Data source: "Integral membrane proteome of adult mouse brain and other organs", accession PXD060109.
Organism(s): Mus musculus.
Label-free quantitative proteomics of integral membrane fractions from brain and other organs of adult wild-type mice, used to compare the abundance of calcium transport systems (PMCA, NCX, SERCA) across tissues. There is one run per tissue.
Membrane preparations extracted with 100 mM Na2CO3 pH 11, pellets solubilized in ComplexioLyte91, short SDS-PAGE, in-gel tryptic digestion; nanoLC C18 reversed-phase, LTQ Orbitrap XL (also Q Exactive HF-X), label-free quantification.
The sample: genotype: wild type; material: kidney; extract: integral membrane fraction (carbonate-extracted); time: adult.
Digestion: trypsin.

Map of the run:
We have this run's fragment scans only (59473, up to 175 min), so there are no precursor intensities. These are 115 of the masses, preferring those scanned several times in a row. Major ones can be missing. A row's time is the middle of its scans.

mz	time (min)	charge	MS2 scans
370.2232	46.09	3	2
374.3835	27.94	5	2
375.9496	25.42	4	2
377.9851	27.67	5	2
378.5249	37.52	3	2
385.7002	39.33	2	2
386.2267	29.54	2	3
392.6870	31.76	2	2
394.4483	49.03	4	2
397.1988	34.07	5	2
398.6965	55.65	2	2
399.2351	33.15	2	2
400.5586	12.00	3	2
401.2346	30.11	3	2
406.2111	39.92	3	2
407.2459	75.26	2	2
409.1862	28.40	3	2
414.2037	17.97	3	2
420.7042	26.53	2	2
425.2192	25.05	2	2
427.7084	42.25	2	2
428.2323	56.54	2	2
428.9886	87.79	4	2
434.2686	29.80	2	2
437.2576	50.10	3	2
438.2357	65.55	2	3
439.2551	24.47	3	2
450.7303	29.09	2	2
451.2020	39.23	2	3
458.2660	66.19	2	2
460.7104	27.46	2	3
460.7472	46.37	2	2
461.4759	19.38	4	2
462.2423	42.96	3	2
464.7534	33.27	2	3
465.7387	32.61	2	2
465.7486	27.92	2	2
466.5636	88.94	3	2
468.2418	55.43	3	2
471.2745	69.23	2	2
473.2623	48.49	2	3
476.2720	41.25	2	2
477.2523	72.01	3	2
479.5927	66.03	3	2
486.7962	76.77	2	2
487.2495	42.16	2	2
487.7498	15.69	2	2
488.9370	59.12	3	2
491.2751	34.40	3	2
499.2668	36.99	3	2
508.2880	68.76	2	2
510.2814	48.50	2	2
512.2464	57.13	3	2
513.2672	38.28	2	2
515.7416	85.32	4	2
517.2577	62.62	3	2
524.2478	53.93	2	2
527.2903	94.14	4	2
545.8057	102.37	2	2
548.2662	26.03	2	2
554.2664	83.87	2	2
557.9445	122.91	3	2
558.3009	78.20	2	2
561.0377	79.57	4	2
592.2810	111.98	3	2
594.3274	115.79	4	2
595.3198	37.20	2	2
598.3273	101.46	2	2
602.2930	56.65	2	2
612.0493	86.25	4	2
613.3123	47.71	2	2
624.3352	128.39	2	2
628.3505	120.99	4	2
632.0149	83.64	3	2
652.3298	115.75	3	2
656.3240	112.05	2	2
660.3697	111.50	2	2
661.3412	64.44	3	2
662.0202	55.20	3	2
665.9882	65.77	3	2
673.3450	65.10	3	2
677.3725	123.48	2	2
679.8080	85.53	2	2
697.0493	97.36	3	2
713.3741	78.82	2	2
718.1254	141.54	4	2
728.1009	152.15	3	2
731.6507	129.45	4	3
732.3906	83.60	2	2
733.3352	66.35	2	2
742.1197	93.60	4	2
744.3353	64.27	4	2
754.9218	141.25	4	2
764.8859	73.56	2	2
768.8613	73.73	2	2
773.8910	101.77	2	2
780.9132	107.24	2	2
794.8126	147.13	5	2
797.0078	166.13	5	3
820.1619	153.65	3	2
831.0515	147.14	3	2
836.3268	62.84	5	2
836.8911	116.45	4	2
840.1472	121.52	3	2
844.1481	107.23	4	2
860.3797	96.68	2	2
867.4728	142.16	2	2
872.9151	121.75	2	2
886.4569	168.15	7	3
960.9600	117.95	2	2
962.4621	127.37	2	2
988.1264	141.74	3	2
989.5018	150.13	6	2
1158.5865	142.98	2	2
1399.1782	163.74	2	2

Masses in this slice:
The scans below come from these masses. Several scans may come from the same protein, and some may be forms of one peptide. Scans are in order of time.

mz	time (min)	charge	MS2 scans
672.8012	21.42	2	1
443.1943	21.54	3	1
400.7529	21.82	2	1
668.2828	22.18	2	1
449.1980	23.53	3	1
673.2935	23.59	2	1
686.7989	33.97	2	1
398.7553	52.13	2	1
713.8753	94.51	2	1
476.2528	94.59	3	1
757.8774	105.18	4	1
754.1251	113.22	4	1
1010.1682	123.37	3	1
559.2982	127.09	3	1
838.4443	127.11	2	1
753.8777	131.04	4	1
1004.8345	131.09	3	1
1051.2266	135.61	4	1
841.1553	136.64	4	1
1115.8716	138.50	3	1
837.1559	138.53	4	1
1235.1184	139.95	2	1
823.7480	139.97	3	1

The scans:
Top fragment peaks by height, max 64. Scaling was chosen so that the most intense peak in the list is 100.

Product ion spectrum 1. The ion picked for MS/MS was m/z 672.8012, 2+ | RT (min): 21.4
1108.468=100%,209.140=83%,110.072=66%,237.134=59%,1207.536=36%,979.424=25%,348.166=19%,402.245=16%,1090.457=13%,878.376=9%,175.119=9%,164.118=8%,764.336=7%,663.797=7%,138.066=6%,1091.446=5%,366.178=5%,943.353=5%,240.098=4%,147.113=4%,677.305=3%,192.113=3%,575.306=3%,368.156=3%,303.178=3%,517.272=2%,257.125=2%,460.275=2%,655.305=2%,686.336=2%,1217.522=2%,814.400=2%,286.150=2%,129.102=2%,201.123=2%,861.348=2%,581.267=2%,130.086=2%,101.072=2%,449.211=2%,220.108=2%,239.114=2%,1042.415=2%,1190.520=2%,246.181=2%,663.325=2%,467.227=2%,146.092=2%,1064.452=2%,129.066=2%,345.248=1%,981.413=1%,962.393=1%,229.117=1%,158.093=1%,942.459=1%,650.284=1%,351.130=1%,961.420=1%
Proposed sequence: HVETNSC(+57.02)DVQR - confident, 99%
Ion assignments: Q immonium (101.07), H immonium (110.07), y1-NH3+ (158.09), y1+ (175.12), int VE-CO (201.12), a2+ (209.14), int VE (229.12), b2+ (237.13), y2-NH3+ (286.15), y2+ (303.18), b3-H2O+ (348.17), b3+ (366.18), y3+ (402.25), b4-H2O+ (449.21), b4+ (467.23), y4+ (517.27), b5+ (581.27), b6-H2O+ (650.28), parent-H2O++ (663.80), y5+ (677.31), y6+ (764.34), y7-NH3+ (861.35), y7+ (878.38), b8+ (943.35), y8-H2O+ (961.42), y8-NH3+ (962.39), y8+ (979.42), y9-H2O+ (1090.46), y9-NH3+ (1091.45), y9+ (1108.47), y10-NH3+ (1190.52), y10+ (1207.54)

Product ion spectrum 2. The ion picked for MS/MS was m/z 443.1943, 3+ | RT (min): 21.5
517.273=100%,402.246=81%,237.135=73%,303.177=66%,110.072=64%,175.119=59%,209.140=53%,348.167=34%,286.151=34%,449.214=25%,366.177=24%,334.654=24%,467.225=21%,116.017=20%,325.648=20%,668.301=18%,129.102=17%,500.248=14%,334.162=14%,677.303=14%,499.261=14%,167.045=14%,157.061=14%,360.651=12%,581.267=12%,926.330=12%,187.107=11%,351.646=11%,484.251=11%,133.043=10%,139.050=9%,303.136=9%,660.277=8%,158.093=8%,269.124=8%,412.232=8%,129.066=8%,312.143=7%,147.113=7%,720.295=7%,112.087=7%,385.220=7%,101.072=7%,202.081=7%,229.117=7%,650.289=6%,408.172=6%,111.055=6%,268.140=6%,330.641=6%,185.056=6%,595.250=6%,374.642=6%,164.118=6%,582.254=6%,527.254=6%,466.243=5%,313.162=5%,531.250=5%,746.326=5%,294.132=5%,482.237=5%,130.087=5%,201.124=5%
Proposed sequence: no confident match

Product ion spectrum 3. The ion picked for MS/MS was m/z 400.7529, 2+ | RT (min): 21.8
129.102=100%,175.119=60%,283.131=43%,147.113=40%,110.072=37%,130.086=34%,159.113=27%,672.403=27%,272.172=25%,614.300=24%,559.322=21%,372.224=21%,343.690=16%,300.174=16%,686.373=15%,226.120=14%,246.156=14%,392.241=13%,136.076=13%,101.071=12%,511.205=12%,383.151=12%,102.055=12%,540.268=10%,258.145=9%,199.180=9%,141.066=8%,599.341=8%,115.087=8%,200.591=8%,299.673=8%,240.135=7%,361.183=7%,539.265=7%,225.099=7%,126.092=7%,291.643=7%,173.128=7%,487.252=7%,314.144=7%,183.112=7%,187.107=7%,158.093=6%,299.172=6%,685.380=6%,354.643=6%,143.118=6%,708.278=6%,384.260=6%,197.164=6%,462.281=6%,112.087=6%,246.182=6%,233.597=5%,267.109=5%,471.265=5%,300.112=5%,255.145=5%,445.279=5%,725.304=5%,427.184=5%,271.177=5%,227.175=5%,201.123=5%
Proposed sequence: KLNAQVK - confident, 98%
Ion assignments: Q immonium (101.07), y1-H2O+ (129.10), y1-NH3+ (130.09), y1+ (147.11), y2+ (246.18), parent-NH3++ (392.24), y4+ (445.28), y5+ (559.32), y6+ (672.40)

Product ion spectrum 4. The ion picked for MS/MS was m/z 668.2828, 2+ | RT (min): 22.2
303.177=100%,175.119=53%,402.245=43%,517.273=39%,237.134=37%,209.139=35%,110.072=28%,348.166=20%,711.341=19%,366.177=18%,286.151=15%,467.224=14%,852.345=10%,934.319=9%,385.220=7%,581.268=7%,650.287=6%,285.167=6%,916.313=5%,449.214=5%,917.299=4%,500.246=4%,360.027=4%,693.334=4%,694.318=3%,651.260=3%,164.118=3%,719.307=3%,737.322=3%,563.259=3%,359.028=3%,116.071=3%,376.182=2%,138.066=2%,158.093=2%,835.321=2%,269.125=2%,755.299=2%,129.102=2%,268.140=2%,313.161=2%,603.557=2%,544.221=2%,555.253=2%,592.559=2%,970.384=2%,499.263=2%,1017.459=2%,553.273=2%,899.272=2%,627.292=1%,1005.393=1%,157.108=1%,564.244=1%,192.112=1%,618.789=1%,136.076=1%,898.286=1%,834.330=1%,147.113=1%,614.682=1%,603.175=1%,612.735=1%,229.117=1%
Relative to scan 1, the neutral mass is about 9.04 Da lighter. Recurring here: that scan's b2+, b3+, b4+, b5+, y1+, y2+, y3+ and y4+. Shifted by that mass: scan 1's b8+ to 934.32, y6+ to 755.30, y8+ to 970.38.
Proposed sequence: HVETNSC(+47.98)DVQR - probable, 90%
Ion assignments: H immonium (110.07), y1-H2O+ (157.11), y1-NH3+ (158.09), y1+ (175.12), a2+ (209.14), int VE (229.12), b2+ (237.13), y2-H2O+ (285.17), y2-NH3+ (286.15), y2+ (303.18), b3-H2O+ (348.17), b3+ (366.18), y3-NH3+ (385.22), y3+ (402.25), b4-H2O+ (449.21), b4+ (467.22), y4-H2O+ (499.26), y4-NH3+ (500.25), y4+ (517.27), a5+ (553.27), b5-H2O+ (563.26), b5-NH3+ (564.24), b5+ (581.27), b6-H2O+ (650.29), y6+ (755.30), b8-H2O+ (916.31), b8-NH3+ (917.30), b8+ (934.32), y8+ (970.38)

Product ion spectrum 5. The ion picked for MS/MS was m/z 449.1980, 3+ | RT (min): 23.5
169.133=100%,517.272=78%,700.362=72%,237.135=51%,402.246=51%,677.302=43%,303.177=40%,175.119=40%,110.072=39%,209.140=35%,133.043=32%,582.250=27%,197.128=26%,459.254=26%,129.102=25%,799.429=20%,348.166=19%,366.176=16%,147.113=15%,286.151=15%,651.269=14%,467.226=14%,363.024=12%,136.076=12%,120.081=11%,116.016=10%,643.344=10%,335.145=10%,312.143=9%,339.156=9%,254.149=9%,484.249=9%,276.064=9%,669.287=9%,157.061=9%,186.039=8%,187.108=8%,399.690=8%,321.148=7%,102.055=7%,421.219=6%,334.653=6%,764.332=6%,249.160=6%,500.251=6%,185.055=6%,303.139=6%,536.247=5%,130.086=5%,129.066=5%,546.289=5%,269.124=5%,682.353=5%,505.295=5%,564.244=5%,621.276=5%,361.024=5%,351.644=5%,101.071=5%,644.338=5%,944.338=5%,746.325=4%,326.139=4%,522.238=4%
Relative to scan 1, the neutral mass is about 0.98 Da heavier. The peaks in common include that scan's b3+, b4+, y1+, y2+, y3+, y4+, y5+ and y6+. Shifted by that mass: that scan's b5+ to 582.25, b8+ to 944.34.
Proposed sequence: HVETN(+0.98)SC(+57.02)DVQR - confident, 99%
Ion assignments: Q immonium (101.07), E immonium (102.06), H immonium (110.07), C(cam) immonium (133.04), y1+ (175.12), a2+ (209.14), b2+ (237.14), int C(+57.02)D (276.06), y2-NH3+ (286.15), y2+ (303.18), b6-H2O++ (326.14), b6++ (335.15), y5++ (339.16), b3-H2O+ (348.17), b3+ (366.18), y3+ (402.25), b4+ (467.23), y4-NH3+ (500.25), y4+ (517.27), b5-H2O+ (564.24), b5+ (582.25), b6-H2O+ (651.27), b6+ (669.29), y5+ (677.30), y6-H2O+ (746.33), y6+ (764.33), b8+ (944.34)

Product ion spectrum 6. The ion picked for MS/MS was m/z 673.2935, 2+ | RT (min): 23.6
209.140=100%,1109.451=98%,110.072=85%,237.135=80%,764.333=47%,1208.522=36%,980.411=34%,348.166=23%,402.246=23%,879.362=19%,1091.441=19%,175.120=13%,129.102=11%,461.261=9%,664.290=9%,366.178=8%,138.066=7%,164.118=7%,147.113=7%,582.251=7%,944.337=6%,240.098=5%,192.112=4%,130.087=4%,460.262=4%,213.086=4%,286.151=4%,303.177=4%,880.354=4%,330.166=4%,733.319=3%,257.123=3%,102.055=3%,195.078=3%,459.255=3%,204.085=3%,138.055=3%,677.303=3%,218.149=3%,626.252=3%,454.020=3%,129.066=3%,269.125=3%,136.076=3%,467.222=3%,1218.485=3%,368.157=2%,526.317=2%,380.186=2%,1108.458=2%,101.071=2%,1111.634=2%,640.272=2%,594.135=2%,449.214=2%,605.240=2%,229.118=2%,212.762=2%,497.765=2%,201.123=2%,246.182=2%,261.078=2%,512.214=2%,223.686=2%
The same neutral mass as scan 5, in a different charge state and at about the same time. Shared peaks include scan 5's b4+, b5+, b8+, y1+, y2+, y3+, y5+ and y6+.
Proposed sequence: HVETN(+0.98)SC(+57.02)DVQR - confident, 99%
Ion assignments: Q immonium (101.07), E immonium (102.06), H immonium (110.07), y1+ (175.12), int VE-CO (201.12), a2+ (209.14), int VE (229.12), b2+ (237.14), y2-NH3+ (286.15), y2+ (303.18), int VET (330.17), b3-H2O+ (348.17), b3+ (366.18), y3+ (402.25), b4-H2O+ (449.21), b4+ (467.22), b5+ (582.25), parent-H2O++ (664.29), y5+ (677.30), y6+ (764.33), y7+ (879.36), b8+ (944.34), y8+ (980.41), y9-H2O+ (1091.44), y9+ (1109.45), y10+ (1208.52)

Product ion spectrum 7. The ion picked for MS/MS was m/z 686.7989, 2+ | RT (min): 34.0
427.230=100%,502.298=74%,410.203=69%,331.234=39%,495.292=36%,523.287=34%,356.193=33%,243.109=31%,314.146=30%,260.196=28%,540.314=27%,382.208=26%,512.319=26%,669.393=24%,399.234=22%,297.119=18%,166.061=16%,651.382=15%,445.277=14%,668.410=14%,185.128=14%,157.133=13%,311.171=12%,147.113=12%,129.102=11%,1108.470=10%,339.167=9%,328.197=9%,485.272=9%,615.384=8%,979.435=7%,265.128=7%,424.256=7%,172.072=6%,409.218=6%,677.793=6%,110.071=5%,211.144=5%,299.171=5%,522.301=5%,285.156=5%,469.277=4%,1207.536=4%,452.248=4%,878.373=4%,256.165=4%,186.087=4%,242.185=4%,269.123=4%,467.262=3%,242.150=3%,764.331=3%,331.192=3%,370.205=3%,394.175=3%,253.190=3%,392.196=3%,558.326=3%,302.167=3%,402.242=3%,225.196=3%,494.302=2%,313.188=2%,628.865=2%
Proposed sequence: (+27.99)-HVETNSC(+57.02)DVQR - possible, 40%
Ion assignments: H immonium (110.07), b1+ (166.06), b2+ (265.13), b3+ (394.18), y3+ (402.24), parent-H2O++ (677.79), y6+ (764.33), y7+ (878.37), y8+ (979.44), y9+ (1108.47), y10+ (1207.54)

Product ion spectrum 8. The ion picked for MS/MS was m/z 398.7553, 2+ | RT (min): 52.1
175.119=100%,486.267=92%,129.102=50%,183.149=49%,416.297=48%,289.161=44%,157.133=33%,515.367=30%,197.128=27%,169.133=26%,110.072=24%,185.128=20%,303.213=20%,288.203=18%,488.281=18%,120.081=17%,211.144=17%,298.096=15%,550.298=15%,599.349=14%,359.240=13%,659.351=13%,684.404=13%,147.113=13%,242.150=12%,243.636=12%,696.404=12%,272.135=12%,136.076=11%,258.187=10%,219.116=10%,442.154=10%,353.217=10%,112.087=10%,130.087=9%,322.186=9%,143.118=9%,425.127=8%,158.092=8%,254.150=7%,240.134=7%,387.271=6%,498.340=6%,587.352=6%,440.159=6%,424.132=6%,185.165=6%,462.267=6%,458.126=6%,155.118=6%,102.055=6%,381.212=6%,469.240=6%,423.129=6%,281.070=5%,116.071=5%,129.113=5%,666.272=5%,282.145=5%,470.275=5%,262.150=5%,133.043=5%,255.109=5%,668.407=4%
Proposed sequence: (-17.03)-QGLVIRK - probable, 95%
Ion assignments: R-NH3 immonium (112.09), y1-H2O+ (129.10), R immonium (129.11), y1-NH3+ (130.09), y1+ (147.11), a3+ (254.15), y4++ (258.19), b3+ (282.15), y2+ (303.21), a4+ (353.22), b4+ (381.21), y3+ (416.30), y4-NH3+ (498.34), y4+ (515.37)

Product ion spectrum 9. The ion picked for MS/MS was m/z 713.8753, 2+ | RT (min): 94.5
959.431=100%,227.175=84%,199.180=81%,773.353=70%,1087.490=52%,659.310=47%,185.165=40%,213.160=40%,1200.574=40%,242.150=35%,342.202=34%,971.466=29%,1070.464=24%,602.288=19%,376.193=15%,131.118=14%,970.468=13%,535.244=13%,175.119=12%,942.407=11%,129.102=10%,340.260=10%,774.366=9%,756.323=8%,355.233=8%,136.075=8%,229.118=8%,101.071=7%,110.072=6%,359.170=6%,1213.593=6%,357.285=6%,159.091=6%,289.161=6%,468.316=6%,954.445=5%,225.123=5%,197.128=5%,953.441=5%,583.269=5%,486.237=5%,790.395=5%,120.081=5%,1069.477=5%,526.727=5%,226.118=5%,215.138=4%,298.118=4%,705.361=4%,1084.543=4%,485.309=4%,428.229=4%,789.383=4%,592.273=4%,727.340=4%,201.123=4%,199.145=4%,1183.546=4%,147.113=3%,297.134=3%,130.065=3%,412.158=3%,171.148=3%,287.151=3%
Proposed sequence: LIIQWNGPESNR - confident, 99%
Ion assignments: Q immonium (101.07), W immonium (159.09), y1+ (175.12), a2+ (199.18), b2+ (227.18), int IQ (242.15), y2+ (289.16), b3+ (340.26), int IIQ (355.23), y3-NH3+ (359.17), y3+ (376.19), int IQW (428.23), b4+ (468.32), y9-H2O++ (535.24), y10-NH3++ (592.27), y5+ (602.29), y6+ (659.31), parent-NH3++ (705.36), y7-NH3+ (756.32), y7+ (773.35), y8-NH3+ (942.41), y8+ (959.43), y9-H2O+ (1069.48), y9-NH3+ (1070.46), y9+ (1087.49), y10-NH3+ (1183.55), y10+ (1200.57)

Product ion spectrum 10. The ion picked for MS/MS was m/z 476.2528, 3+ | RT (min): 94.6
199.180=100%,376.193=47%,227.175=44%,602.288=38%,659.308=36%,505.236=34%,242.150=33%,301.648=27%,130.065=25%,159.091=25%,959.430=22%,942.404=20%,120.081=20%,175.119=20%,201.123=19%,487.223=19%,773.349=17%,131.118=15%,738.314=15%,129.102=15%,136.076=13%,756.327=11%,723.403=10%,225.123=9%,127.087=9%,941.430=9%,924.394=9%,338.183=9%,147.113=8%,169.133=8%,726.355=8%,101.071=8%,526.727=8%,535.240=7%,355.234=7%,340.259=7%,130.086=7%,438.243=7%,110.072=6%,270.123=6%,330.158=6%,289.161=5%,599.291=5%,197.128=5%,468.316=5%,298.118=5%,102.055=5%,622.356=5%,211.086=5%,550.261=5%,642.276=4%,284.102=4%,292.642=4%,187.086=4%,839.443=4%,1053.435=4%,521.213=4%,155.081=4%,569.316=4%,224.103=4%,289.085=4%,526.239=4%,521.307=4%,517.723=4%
The same neutral mass as scan 9, in a different charge state and at about the same time. Shared peaks include scan 9's b4+, y1+, y2+, y3+, y5+, y6+, y7+ and y8+.
Proposed sequence: LIIQWNGPESNR - confident, 99%
Ion assignments: Q immonium (101.07), E immonium (102.06), int GP-CO (127.09), int GP (155.08), W immonium (159.09), y1+ (175.12), a2+ (199.18), b2+ (227.18), int IQ (242.15), y2+ (289.16), y5-H2O++ (292.64), y5++ (301.65), y6++ (330.16), b3+ (340.26), int IIQ (355.23), y3+ (376.19), b4+ (468.32), y4-H2O+ (487.22), y4+ (505.24), y9-H2O++ (535.24), y5+ (602.29), y6+ (659.31), y7-NH3+ (756.33), y7+ (773.35), y8-NH3+ (942.40), y8+ (959.43)

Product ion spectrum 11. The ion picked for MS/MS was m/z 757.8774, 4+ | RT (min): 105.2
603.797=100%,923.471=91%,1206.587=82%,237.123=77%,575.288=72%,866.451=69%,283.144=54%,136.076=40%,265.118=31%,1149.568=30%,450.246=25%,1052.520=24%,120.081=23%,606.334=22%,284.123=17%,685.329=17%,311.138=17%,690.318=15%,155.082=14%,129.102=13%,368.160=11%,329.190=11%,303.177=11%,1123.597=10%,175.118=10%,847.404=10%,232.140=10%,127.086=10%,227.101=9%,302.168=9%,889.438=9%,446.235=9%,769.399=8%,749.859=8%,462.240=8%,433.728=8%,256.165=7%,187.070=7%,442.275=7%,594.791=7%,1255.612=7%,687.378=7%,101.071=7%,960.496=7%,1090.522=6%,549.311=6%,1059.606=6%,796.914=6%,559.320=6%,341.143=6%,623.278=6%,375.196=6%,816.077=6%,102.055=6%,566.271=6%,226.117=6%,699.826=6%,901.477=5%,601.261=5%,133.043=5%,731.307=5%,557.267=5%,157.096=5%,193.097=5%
Proposed sequence: TYVGVVDGEKEGDSPQLM(+15.99)AIMNHVLGPR - possible, 45%; or TYVGVVDGEKEGDSPQLMAIM(+15.99)NHVLGPR - unlikely, 15%
Ion assignments (top candidate): Q immonium (101.07), E immonium (102.06), Y immonium (136.08), y1+ (175.12), a2+ (237.12), int VGV (256.17), b2+ (265.12), y3+ (329.19), y4+ (442.28), y8++ (462.24), int PQLM(+15.99)A (557.27), y14++ (796.91), y16-NH3++ (889.44), y8+ (923.47)
Likely co-fragmented peptide: FYGPEGPYGVFAGR (2+, m/z 758.87): y2+ (232.14), y3+ (303.18), b2+ (311.14), b3+ (368.16), y4+ (450.25), y5+ (549.31), y6+ (606.33), y12+ (1206.59)

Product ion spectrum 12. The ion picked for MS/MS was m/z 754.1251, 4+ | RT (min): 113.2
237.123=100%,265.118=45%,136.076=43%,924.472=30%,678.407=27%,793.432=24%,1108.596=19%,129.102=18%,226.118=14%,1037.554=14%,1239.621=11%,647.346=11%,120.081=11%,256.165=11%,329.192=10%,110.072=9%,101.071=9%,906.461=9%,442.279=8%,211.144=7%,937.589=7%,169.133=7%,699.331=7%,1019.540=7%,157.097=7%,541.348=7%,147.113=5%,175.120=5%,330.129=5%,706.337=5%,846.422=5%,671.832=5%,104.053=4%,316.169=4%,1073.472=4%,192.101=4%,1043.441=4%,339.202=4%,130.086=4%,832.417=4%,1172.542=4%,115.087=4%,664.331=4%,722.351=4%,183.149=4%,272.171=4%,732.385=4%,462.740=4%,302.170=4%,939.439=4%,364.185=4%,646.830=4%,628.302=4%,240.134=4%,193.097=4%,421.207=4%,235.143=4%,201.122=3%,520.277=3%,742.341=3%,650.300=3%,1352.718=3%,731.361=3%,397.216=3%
Proposed sequence: TYVGVVDGEKEGDSPQLMAIMN(+0.98)HVLGPR - confident, 99%
Ion assignments: Q immonium (101.07), M immonium (104.05), H immonium (110.07), int VG-CO (129.10), Y immonium (136.08), int VG (157.10), y1+ (175.12), int PQ (226.12), a2+ (237.12), int VGV (256.17), b2+ (265.12), y2+ (272.17), int LMA (316.17), y3+ (329.19), int PQL (339.20), b3+ (364.19), y7++ (397.22), b4+ (421.21), y4+ (442.28), y8++ (462.74), b5+ (520.28), y5+ (541.35), y6+ (678.41), y13-NH3++ (732.39), y7+ (793.43), y8+ (924.47), y9+ (1037.55), y10+ (1108.60), y11+ (1239.62), y12+ (1352.72)

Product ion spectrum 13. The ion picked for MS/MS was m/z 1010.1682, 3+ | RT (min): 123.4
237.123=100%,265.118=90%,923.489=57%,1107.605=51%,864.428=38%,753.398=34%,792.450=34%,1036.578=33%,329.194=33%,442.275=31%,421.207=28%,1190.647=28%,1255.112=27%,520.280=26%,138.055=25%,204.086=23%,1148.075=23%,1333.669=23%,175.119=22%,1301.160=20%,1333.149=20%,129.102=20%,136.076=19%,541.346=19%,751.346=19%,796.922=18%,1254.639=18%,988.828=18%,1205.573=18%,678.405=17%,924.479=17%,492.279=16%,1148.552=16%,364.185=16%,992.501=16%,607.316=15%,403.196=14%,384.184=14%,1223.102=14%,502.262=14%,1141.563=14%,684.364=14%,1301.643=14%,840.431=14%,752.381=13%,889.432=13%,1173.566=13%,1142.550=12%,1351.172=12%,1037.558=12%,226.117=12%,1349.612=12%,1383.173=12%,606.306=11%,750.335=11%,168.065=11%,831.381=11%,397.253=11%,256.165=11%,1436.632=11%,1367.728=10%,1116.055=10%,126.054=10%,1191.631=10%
Against scan 12, the neutral mass is about 15.01 Da heavier. Shared peaks include scan 12's b3+, b4+, b5+, y1+, y3+, y4+, y5+ and y6+. Shifted by that mass: that scan's y11+ to 1254.64, y12+ to 1367.73.
Proposed sequence: TYVGVVDGEKEGDSPQLM(+15.99)AIMNHVLGPR - confident, 99%
Ion assignments: Y immonium (136.08), y1+ (175.12), int PQ (226.12), a2+ (237.12), int VGV (256.17), b2+ (265.12), y3+ (329.19), b3+ (364.19), b4-H2O+ (403.20), b4+ (421.21), y4+ (442.28), a5+ (492.28), b5-H2O+ (502.26), b5+ (520.28), y5+ (541.35), y6+ (678.41), y12++ (684.36), y7+ (792.45), y14++ (796.92), b16++ (831.38), y15++ (840.43), y16-NH3++ (889.43), y8+ (923.49), parent-CH4SO+++ (988.83), y9+ (1036.58), y10+ (1107.61), y21++ (1148.08), y11-CH4SO+ (1190.65), y22++ (1205.57), y11+ (1254.64), y23++ (1255.11), y25-CH4SO++ (1301.16), y25++ (1333.15), b13+ (1349.61), y12+ (1367.73), b14+ (1436.63)

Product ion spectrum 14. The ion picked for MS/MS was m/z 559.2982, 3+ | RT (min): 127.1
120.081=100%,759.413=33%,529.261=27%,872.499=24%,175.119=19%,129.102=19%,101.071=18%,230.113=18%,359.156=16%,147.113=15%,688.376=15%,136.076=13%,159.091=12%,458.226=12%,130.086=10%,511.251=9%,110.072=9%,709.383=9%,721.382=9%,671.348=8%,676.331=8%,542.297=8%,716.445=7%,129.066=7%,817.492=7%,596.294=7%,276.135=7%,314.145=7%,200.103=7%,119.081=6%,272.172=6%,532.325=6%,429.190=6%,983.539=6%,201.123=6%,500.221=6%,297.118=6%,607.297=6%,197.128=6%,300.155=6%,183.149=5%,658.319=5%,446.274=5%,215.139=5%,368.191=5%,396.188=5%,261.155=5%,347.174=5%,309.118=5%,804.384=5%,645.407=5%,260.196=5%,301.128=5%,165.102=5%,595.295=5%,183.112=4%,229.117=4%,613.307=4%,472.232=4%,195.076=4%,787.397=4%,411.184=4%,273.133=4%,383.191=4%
Proposed sequence: TQEVAFQLAQNWIK - confident, 99%
Ion assignments: Q immonium (101.07), F immonium (120.08), y1-H2O+ (129.10), y1-NH3+ (130.09), y1+ (147.11), W immonium (159.09), int AQ (200.10), int EV-CO (201.12), int EV (229.12), b2+ (230.11), y2+ (260.20), int NW-CO (273.13), int FQ (276.14), int EVA (300.16), int NW (301.13), int AQN (314.15), b3+ (359.16), int QNW (429.19), y3+ (446.27), b4+ (458.23), int AQNW (500.22), b5-H2O+ (511.25), b5+ (529.26), b6-H2O+ (658.32), y5-NH3+ (671.35), b6+ (676.33), y5+ (688.38), y6+ (759.41), b7+ (804.38), y7+ (872.50)

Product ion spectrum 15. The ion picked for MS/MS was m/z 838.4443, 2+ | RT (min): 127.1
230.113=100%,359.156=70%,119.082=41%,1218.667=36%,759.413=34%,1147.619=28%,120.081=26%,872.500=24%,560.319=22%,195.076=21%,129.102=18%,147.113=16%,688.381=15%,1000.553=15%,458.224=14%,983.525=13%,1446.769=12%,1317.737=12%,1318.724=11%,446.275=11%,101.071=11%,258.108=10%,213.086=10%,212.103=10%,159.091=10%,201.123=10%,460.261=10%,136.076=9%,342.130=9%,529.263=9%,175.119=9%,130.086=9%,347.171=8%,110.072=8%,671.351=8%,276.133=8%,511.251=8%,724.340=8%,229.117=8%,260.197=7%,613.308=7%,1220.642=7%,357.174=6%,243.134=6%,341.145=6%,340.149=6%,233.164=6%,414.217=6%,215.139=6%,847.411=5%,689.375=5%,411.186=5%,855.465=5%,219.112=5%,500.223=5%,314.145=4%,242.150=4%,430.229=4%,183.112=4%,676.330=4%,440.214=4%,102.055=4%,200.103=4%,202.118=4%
The same neutral mass as scan 14, at another charge and at about the same time. Shared peaks include that scan's b5+, b6+, y1+, y2+, y3+, y5+, y6+ and y7+.
Proposed sequence: TQEVAFQLAQNWIK - confident, 99%
Ion assignments: Q immonium (101.07), E immonium (102.06), F immonium (120.08), y1-H2O+ (129.10), y1-NH3+ (130.09), y1+ (147.11), W immonium (159.09), int AQ (200.10), int EV-CO (201.12), a2+ (202.12), b2-H2O+ (212.10), b2-NH3+ (213.09), int AF (219.11), int EV (229.12), b2+ (230.11), int QL (242.15), int QE (258.11), y2+ (260.20), int FQ (276.13), int AQN (314.15), b3-H2O+ (341.15), b3-NH3+ (342.13), int AFQ (347.17), int QEV (357.17), b3+ (359.16), int NWI (414.22), a4+ (430.23), b4-H2O+ (440.21), y3+ (446.28), b4+ (458.22), int AQNW (500.22), b5-H2O+ (511.25), b5+ (529.26), y4+ (560.32), y5-NH3+ (671.35), b6+ (676.33), y5+ (688.38), y6+ (759.41), y7-NH3+ (855.47), y7+ (872.50), y8-NH3+ (983.53), y8+ (1000.55), y9+ (1147.62), y10+ (1218.67), y11+ (1317.74), y12+ (1446.77)

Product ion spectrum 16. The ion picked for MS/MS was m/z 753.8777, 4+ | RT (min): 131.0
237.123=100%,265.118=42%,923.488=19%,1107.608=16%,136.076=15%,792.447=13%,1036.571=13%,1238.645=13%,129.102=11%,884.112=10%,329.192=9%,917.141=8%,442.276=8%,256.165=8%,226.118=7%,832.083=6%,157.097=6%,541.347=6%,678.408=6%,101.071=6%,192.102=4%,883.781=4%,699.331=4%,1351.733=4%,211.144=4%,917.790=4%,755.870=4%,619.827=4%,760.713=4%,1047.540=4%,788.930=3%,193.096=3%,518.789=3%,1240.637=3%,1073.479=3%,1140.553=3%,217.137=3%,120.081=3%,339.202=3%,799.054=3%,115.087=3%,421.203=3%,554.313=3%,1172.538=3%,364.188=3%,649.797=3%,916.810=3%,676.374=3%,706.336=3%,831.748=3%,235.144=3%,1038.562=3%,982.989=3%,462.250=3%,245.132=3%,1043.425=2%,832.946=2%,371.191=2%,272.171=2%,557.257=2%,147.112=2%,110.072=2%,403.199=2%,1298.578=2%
Against scan 12, the neutral mass is about 0.99 Da lighter. Shared peaks include scan 12's b2+, b3+, b4+, y2+, y3+, y4+, y5+ and y6+. Moved by the same mass, divided by the ion's charge: that scan's y7+ to 792.45, y8+ to 923.49, y8++ to 462.25, y9+ to 1036.57, y10+ to 1107.61.
Proposed sequence: TYVGVVDGEKEGDSPQLMAIMNHVLGPR - confident, 99%
Ion assignments: Q immonium (101.07), H immonium (110.07), int VG-CO (129.10), Y immonium (136.08), int VG (157.10), int LM-CO (217.14), int PQ (226.12), a2+ (237.12), int LM (245.13), int VGV (256.17), b2+ (265.12), y2+ (272.17), y3+ (329.19), int PQL (339.20), b3+ (364.19), int GVVD (371.19), b4-H2O+ (403.20), b4+ (421.20), y4+ (442.28), y8++ (462.25), y9++ (518.79), y5+ (541.35), y10++ (554.31), y11++ (619.83), y12++ (676.37), y6+ (678.41), y14++ (788.93), y7+ (792.45), y23+++ (831.75), y23+++ 13C (832.08), y25+++ (883.78), y25+++ 13C (884.11), y26+++ (916.81), y26+++ 13C (917.14), y8+ (923.49), y18++ (982.99), y9+ (1036.57), y10+ (1107.61), y11+ (1238.65), y12+ (1351.73)

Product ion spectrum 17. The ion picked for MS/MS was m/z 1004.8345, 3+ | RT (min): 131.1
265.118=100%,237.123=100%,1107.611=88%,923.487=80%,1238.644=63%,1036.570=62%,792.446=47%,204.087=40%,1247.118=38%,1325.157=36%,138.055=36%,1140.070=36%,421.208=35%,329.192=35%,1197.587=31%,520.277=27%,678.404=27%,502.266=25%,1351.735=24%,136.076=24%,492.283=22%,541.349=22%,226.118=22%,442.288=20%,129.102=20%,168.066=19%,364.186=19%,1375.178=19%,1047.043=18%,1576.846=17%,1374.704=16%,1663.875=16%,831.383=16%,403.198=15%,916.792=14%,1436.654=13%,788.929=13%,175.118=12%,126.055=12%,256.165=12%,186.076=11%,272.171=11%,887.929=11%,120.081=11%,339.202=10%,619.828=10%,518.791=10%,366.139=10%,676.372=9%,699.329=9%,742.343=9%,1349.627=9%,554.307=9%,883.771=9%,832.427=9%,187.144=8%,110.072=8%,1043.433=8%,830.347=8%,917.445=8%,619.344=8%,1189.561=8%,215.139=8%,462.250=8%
The same neutral mass as scan 16, at another charge and at about the same time. Recurring here: scan 16's y10++, y11+, y11++, y12+, y12++, y14++, y25+++ and y26+++.
Proposed sequence: TYVGVVDGEKEGDSPQLMAIMNHVLGPR - confident, 99%
Ion assignments: H immonium (110.07), Y immonium (136.08), y1+ (175.12), int PQ (226.12), a2+ (237.12), int VGV (256.17), b2+ (265.12), y2+ (272.17), y3+ (329.19), int PQL (339.20), b3+ (364.19), b4-H2O+ (403.20), b4+ (421.21), y8++ (462.25), a5+ (492.28), b5-H2O+ (502.27), y9++ (518.79), b5+ (520.28), y5+ (541.35), y10++ (554.31), b6+ (619.34), y11++ (619.83), y12++ (676.37), y6+ (678.40), y14++ (788.93), y7+ (792.45), b16++ (831.38), y25+++ (883.77), b17++ (887.93), y26+++ (916.79), y8+ (923.49), y9+ (1036.57), y19++ (1047.04), y10+ (1107.61), y21++ (1140.07), y22++ (1197.59), y11+ (1238.64), y23++ (1247.12), y25++ (1325.16), b13+ (1349.63), y12+ (1351.74), y26++ (1374.70), b14+ (1436.65), y14+ (1576.85), y15+ (1663.88)

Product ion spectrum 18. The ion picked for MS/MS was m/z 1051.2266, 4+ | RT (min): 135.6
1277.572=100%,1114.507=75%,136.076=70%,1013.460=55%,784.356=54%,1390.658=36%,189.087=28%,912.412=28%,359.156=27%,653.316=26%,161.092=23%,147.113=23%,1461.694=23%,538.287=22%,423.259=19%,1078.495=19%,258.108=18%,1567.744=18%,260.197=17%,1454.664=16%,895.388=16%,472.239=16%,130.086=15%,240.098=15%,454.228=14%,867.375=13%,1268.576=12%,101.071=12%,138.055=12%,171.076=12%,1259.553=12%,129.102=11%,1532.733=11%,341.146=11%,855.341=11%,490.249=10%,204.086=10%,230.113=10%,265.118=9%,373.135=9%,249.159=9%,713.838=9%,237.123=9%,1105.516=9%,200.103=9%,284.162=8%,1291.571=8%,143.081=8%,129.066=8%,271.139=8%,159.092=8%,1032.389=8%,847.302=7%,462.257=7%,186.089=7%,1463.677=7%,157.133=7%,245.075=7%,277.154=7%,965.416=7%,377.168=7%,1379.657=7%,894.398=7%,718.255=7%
Proposed sequence: TSSTLSYDIHYWIGQDSSQDEQGAAAIYTTQMDDYLK - confident, 99%
Ion assignments: Q immonium (101.07), int GA (129.07), y1-H2O+ (129.10), y1-NH3+ (130.09), Y immonium (136.08), int AA (143.08), y1+ (147.11), W immonium (159.09), a2+ (161.09), b2-H2O+ (171.08), int GQ (186.09), b2+ (189.09), int GAA (200.10), int TQ (230.11), int YT-CO (237.12), int DE (245.08), int IY-CO (249.16), b3-H2O+ (258.11), y2+ (260.20), int YT (265.12), int GAAA (271.14), int IY (277.15), b4-H2O+ (359.16), int QDE (373.14), b4+ (377.17), y3+ (423.26), a5+ (462.26), b5-H2O+ (472.24), b5+ (490.25), y4+ (538.29), y5+ (653.32), y6+ (784.36), y7-H2O+ (894.40), y7-NH3+ (895.39), y7+ (912.41), y8+ (1013.46), b10+ (1105.52), y9+ (1114.51), y10-H2O+ (1259.55), b11+ (1268.58), y10+ (1277.57), y11+ (1390.66), b12+ (1454.66), y12+ (1461.69), y13+ (1532.73), b13+ (1567.74)

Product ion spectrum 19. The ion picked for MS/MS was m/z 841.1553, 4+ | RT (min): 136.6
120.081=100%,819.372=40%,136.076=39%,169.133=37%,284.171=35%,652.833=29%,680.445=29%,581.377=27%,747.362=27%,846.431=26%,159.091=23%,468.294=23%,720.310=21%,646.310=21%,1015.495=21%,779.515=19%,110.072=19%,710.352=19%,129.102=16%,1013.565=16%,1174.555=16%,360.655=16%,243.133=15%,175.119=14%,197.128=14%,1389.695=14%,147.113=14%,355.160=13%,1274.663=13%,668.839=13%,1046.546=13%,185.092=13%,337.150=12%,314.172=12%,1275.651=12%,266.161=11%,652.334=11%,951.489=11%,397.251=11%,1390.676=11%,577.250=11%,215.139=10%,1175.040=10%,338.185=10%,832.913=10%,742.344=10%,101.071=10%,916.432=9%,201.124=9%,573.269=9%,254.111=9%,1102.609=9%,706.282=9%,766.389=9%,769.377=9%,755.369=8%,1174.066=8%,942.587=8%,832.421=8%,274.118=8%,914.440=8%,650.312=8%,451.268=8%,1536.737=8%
Proposed sequence: IEAMQM(+15.99)VPVPSSTFGSFFDGDC(+57.02)YVVLAIHK - probable, 95%
Ion assignments: Q immonium (101.07), H immonium (110.07), F immonium (120.08), y1-H2O+ (129.10), Y immonium (136.08), y1+ (147.11), int VP-CO (169.13), int PS (185.09), int VP (197.13), a2+ (215.14), b2+ (243.13), y2-H2O+ (266.16), y2+ (284.17), b3+ (314.17), y3+ (397.25), y4-NH3+ (451.27), y4+ (468.29), b5+ (573.27), y5+ (581.38), y6+ (680.45), b6+ (720.31), y7+ (779.52), b7+ (819.37), y16++ (914.44), b8+ (916.43), y8+ (942.59), b9+ (1015.50), y9+ (1102.61), y21++ (1174.07), y11+ (1274.66), y12+ (1389.70), y13+ (1536.74)

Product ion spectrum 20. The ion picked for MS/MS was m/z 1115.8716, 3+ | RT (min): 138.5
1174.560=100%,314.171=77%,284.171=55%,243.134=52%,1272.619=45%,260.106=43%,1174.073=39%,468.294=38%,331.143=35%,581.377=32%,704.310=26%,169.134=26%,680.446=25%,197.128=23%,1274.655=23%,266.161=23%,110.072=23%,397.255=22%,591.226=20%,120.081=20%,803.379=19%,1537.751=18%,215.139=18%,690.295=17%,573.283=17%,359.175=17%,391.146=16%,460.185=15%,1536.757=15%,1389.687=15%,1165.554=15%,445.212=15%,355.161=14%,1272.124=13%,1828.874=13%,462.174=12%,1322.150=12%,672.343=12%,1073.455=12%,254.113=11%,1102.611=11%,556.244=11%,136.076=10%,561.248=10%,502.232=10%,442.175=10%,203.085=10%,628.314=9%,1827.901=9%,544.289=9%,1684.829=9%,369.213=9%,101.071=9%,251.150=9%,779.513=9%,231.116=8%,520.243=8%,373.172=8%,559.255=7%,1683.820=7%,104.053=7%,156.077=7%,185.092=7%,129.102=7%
Compared with scan 19, this peptide measures about 16.00 Da lighter. The peaks in common include scan 19's y4+, y5+, y6+, y7+, y9+, y11+, y12+ and y13+. Moved by the same mass: scan 19's b6+ to 704.31, b7+ to 803.38.
Proposed sequence: IEAMQMVPVPSSTFGSFFDGDC(+57.02)YVVLAIHK - confident, 99%
Ion assignments: Q immonium (101.07), M immonium (104.05), H immonium (110.07), F immonium (120.08), y1-H2O+ (129.10), Y immonium (136.08), int VP-CO (169.13), int PS (185.09), int VP (197.13), int AM (203.09), a2+ (215.14), int MV (231.12), b2+ (243.13), int IH (251.15), int MQ (260.11), y2-H2O+ (266.16), y2+ (284.17), b3+ (314.17), int AMQ (331.14), int QMV (359.18), int PSST (373.17), int MQM (391.15), y3+ (397.26), b4+ (445.21), int EAMQ (460.19), y4+ (468.29), int PSSTF (520.24), b5-NH3+ (556.24), y5+ (581.38), y6+ (680.45), b6+ (704.31), y7+ (779.51), b7+ (803.38), y9+ (1102.61), y23++ (1272.12), y11+ (1274.66), y12+ (1389.69), y13+ (1536.76), y13+ 13C (1537.75), y14+ (1683.82), y14+ 13C (1684.83)

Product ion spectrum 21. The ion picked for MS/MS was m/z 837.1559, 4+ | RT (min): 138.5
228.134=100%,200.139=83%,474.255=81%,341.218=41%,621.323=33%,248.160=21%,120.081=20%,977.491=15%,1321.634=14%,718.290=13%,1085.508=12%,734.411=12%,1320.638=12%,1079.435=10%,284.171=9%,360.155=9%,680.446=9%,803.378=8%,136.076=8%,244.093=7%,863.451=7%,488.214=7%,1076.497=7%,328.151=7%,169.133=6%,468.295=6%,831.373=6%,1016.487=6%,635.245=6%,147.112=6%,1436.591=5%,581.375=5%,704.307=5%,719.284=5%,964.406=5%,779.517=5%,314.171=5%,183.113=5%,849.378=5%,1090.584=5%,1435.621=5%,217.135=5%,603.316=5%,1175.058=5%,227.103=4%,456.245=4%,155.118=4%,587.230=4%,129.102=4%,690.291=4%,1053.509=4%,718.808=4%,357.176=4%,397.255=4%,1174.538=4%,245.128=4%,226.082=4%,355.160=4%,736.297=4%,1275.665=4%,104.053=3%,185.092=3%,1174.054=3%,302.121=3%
Same neutral mass as scan 20, in a different charge state and at about the same time. Recurring here: that scan's b6+, b7+, y2+, y3+, y4+, y5+, y6+ and y7+.
Proposed sequence: IEAMQMVPVPSSTFGSFFDGDC(+57.02)YVVLAIHK - probable, 90%
Ion assignments: M immonium (104.05), F immonium (120.08), y1-H2O+ (129.10), Y immonium (136.08), y1+ (147.11), y2+ (284.17), b3+ (314.17), y3+ (397.26), y4+ (468.30), y5+ (581.38), y6+ (680.45), b6+ (704.31), y7+ (779.52), b7+ (803.38), y21++ (1174.05), y24++ (1321.63)
Likely co-fragmented peptide: NIIPFDQM(+15.99)TIDDLNEIFPETK (3+, m/z 837.08): b2+ (228.13), y2+ (248.16), b3+ (341.22), y4+ (474.26), y5+ (621.32), y6+ (734.41), y7+ (863.45), y8+ (977.49), y11+ (1320.64)

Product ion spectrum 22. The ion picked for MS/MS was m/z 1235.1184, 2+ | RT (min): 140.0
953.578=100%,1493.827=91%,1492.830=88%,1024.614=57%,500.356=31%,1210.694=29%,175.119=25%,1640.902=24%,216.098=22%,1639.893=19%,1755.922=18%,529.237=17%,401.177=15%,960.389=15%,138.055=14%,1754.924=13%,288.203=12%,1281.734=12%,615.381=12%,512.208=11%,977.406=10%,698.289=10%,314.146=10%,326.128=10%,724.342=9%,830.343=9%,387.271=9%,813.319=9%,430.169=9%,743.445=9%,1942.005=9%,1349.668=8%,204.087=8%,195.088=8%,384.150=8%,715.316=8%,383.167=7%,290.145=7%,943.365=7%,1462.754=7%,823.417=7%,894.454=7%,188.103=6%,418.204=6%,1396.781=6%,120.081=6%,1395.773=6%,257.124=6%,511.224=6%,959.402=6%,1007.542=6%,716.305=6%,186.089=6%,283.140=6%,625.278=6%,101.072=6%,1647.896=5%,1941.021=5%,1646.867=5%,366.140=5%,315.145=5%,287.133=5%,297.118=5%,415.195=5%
Proposed sequence: NTGQQWDFPNAWAPLQDLVIR - confident, 99%
Ion assignments: Q immonium (101.07), F immonium (120.08), y1+ (175.12), int GQ (186.09), a2+ (188.10), b2+ (216.10), int QQ (257.12), int PNA (283.14), int TGQ (287.13), y2+ (288.20), int GQQ (314.15), int QW (315.15), b4-H2O+ (383.17), b4-NH3+ (384.15), y3+ (387.27), b4+ (401.18), int TGQQ (415.20), int QWD (430.17), y4+ (500.36), b5-H2O+ (511.22), b5-NH3+ (512.21), b5+ (529.24), y5+ (615.38), b6-NH3+ (698.29), b6+ (715.32), y6+ (743.45), b7-NH3+ (813.32), b7+ (830.34), y8+ (953.58), b8-H2O+ (959.40), b8-NH3+ (960.39), b8+ (977.41), y9+ (1024.61), y10+ (1210.69), y11+ (1281.73), y12+ (1395.77), y12+ 13C (1396.78), y13+ (1492.83), y13+ 13C (1493.83), y14+ (1639.89), y14+ 13C (1640.90), y15+ (1754.92), y15+ 13C (1755.92)

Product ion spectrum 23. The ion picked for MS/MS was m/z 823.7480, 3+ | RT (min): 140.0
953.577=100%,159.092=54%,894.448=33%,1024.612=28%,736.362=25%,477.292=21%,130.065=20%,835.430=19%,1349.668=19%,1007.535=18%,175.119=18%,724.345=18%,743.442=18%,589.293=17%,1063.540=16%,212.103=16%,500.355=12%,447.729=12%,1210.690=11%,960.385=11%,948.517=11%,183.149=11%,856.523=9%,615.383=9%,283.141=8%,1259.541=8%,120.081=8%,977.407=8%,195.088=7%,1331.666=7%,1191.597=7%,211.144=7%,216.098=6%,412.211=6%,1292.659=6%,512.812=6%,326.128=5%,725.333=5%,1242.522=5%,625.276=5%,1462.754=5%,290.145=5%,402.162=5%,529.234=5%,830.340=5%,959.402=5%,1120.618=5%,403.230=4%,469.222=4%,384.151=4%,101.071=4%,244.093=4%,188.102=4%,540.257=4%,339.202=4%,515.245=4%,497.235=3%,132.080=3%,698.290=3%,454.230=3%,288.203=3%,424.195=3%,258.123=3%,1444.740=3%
The same neutral mass as scan 22, at another charge and at about the same time. Shared peaks include scan 22's y1+, y2+, y4+, y5+, y6+, y8+, y9+ and y10+.
Proposed sequence: NTGQQWDFPNAWAPLQDLVIR - confident, 99%
Ion assignments: Q immonium (101.07), F immonium (120.08), W immonium (159.09), y1+ (175.12), int PL-CO (183.15), a2+ (188.10), int PL (211.14), int PN (212.10), b2+ (216.10), int QD (244.09), int AW (258.12), int PNA (283.14), y2+ (288.20), int PLQ (339.20), b4-NH3+ (384.15), int PLQD (454.23), int PNAW (469.22), y8++ (477.29), y4+ (500.36), y9++ (512.81), b5+ (529.23), int PNAWA (540.26), y5+ (615.38), b6-NH3+ (698.29), y6+ (743.44), b7+ (830.34), y7+ (856.52), y8+ (953.58), b8-H2O+ (959.40), b8-NH3+ (960.39), b8+ (977.41), y9+ (1024.61), y10+ (1210.69), b11-NH3+ (1242.52), b11+ (1259.54)

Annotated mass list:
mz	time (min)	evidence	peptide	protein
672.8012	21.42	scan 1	HVETNSC(+57.02)DVQR	Vil1
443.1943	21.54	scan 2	unlabelled	-
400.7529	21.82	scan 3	KLNAQVK	Vil1
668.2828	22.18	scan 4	HVETNSC(+47.98)DVQR	Vil1
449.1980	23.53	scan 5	HVETN(+0.98)SC(+57.02)DVQR	Vil1
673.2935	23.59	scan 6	HVETN(+0.98)SC(+57.02)DVQR	Vil1
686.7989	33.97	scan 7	(+27.99)-HVETNSC(+57.02)DVQR (only a guess)	Vil1, if the peptide is right
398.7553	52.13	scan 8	(-17.03)-QGLVIRK	Vil1
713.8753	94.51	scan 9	LIIQWNGPESNR	Vil1
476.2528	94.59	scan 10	LIIQWNGPESNR	Vil1
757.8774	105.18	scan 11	TYVGVVDGEKEGDSPQLM(+15.99)AIMNHVLGPR (only a guess)	Vil1, if the peptide is right
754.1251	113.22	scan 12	TYVGVVDGEKEGDSPQLMAIMN(+0.98)HVLGPR	Vil1
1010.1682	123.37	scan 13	TYVGVVDGEKEGDSPQLM(+15.99)AIMNHVLGPR	Vil1
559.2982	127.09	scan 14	TQEVAFQLAQNWIK	Treh
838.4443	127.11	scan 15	TQEVAFQLAQNWIK	Treh
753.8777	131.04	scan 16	TYVGVVDGEKEGDSPQLMAIMNHVLGPR	Vil1
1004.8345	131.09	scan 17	TYVGVVDGEKEGDSPQLMAIMNHVLGPR	Vil1
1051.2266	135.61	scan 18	TSSTLSYDIHYWIGQDSSQDEQGAAAIYTTQMDDYLK	Vil1
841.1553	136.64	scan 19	IEAMQM(+15.99)VPVPSSTFGSFFDGDC(+57.02)YVVLAIHK	Vil1
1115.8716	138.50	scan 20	IEAMQMVPVPSSTFGSFFDGDC(+57.02)YVVLAIHK	Vil1
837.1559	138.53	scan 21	IEAMQMVPVPSSTFGSFFDGDC(+57.02)YVVLAIHK	Vil1
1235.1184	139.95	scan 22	NTGQQWDFPNAWAPLQDLVIR	Treh
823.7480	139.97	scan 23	NTGQQWDFPNAWAPLQDLVIR	Treh

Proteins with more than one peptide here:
- Scans 1, 3, 4, 5, 6, 8, 9, 10, 12, 13, 16, 17, 18, 19, 20 and 21: 7 peptides of Villin-1 (Vil1, Q62468). These scans cover residues 3-9, 24-90, 113-119, 128-138, 173-184 and 206-233 of its 827 residues. Scans 7 and 11 may belong here too.
- Scans 14, 15, 22 and 23: 2 peptides of Trehalase (Treh, Q9JLT2). These scans cover residues 454-474 and 484-497 of its 576 residues.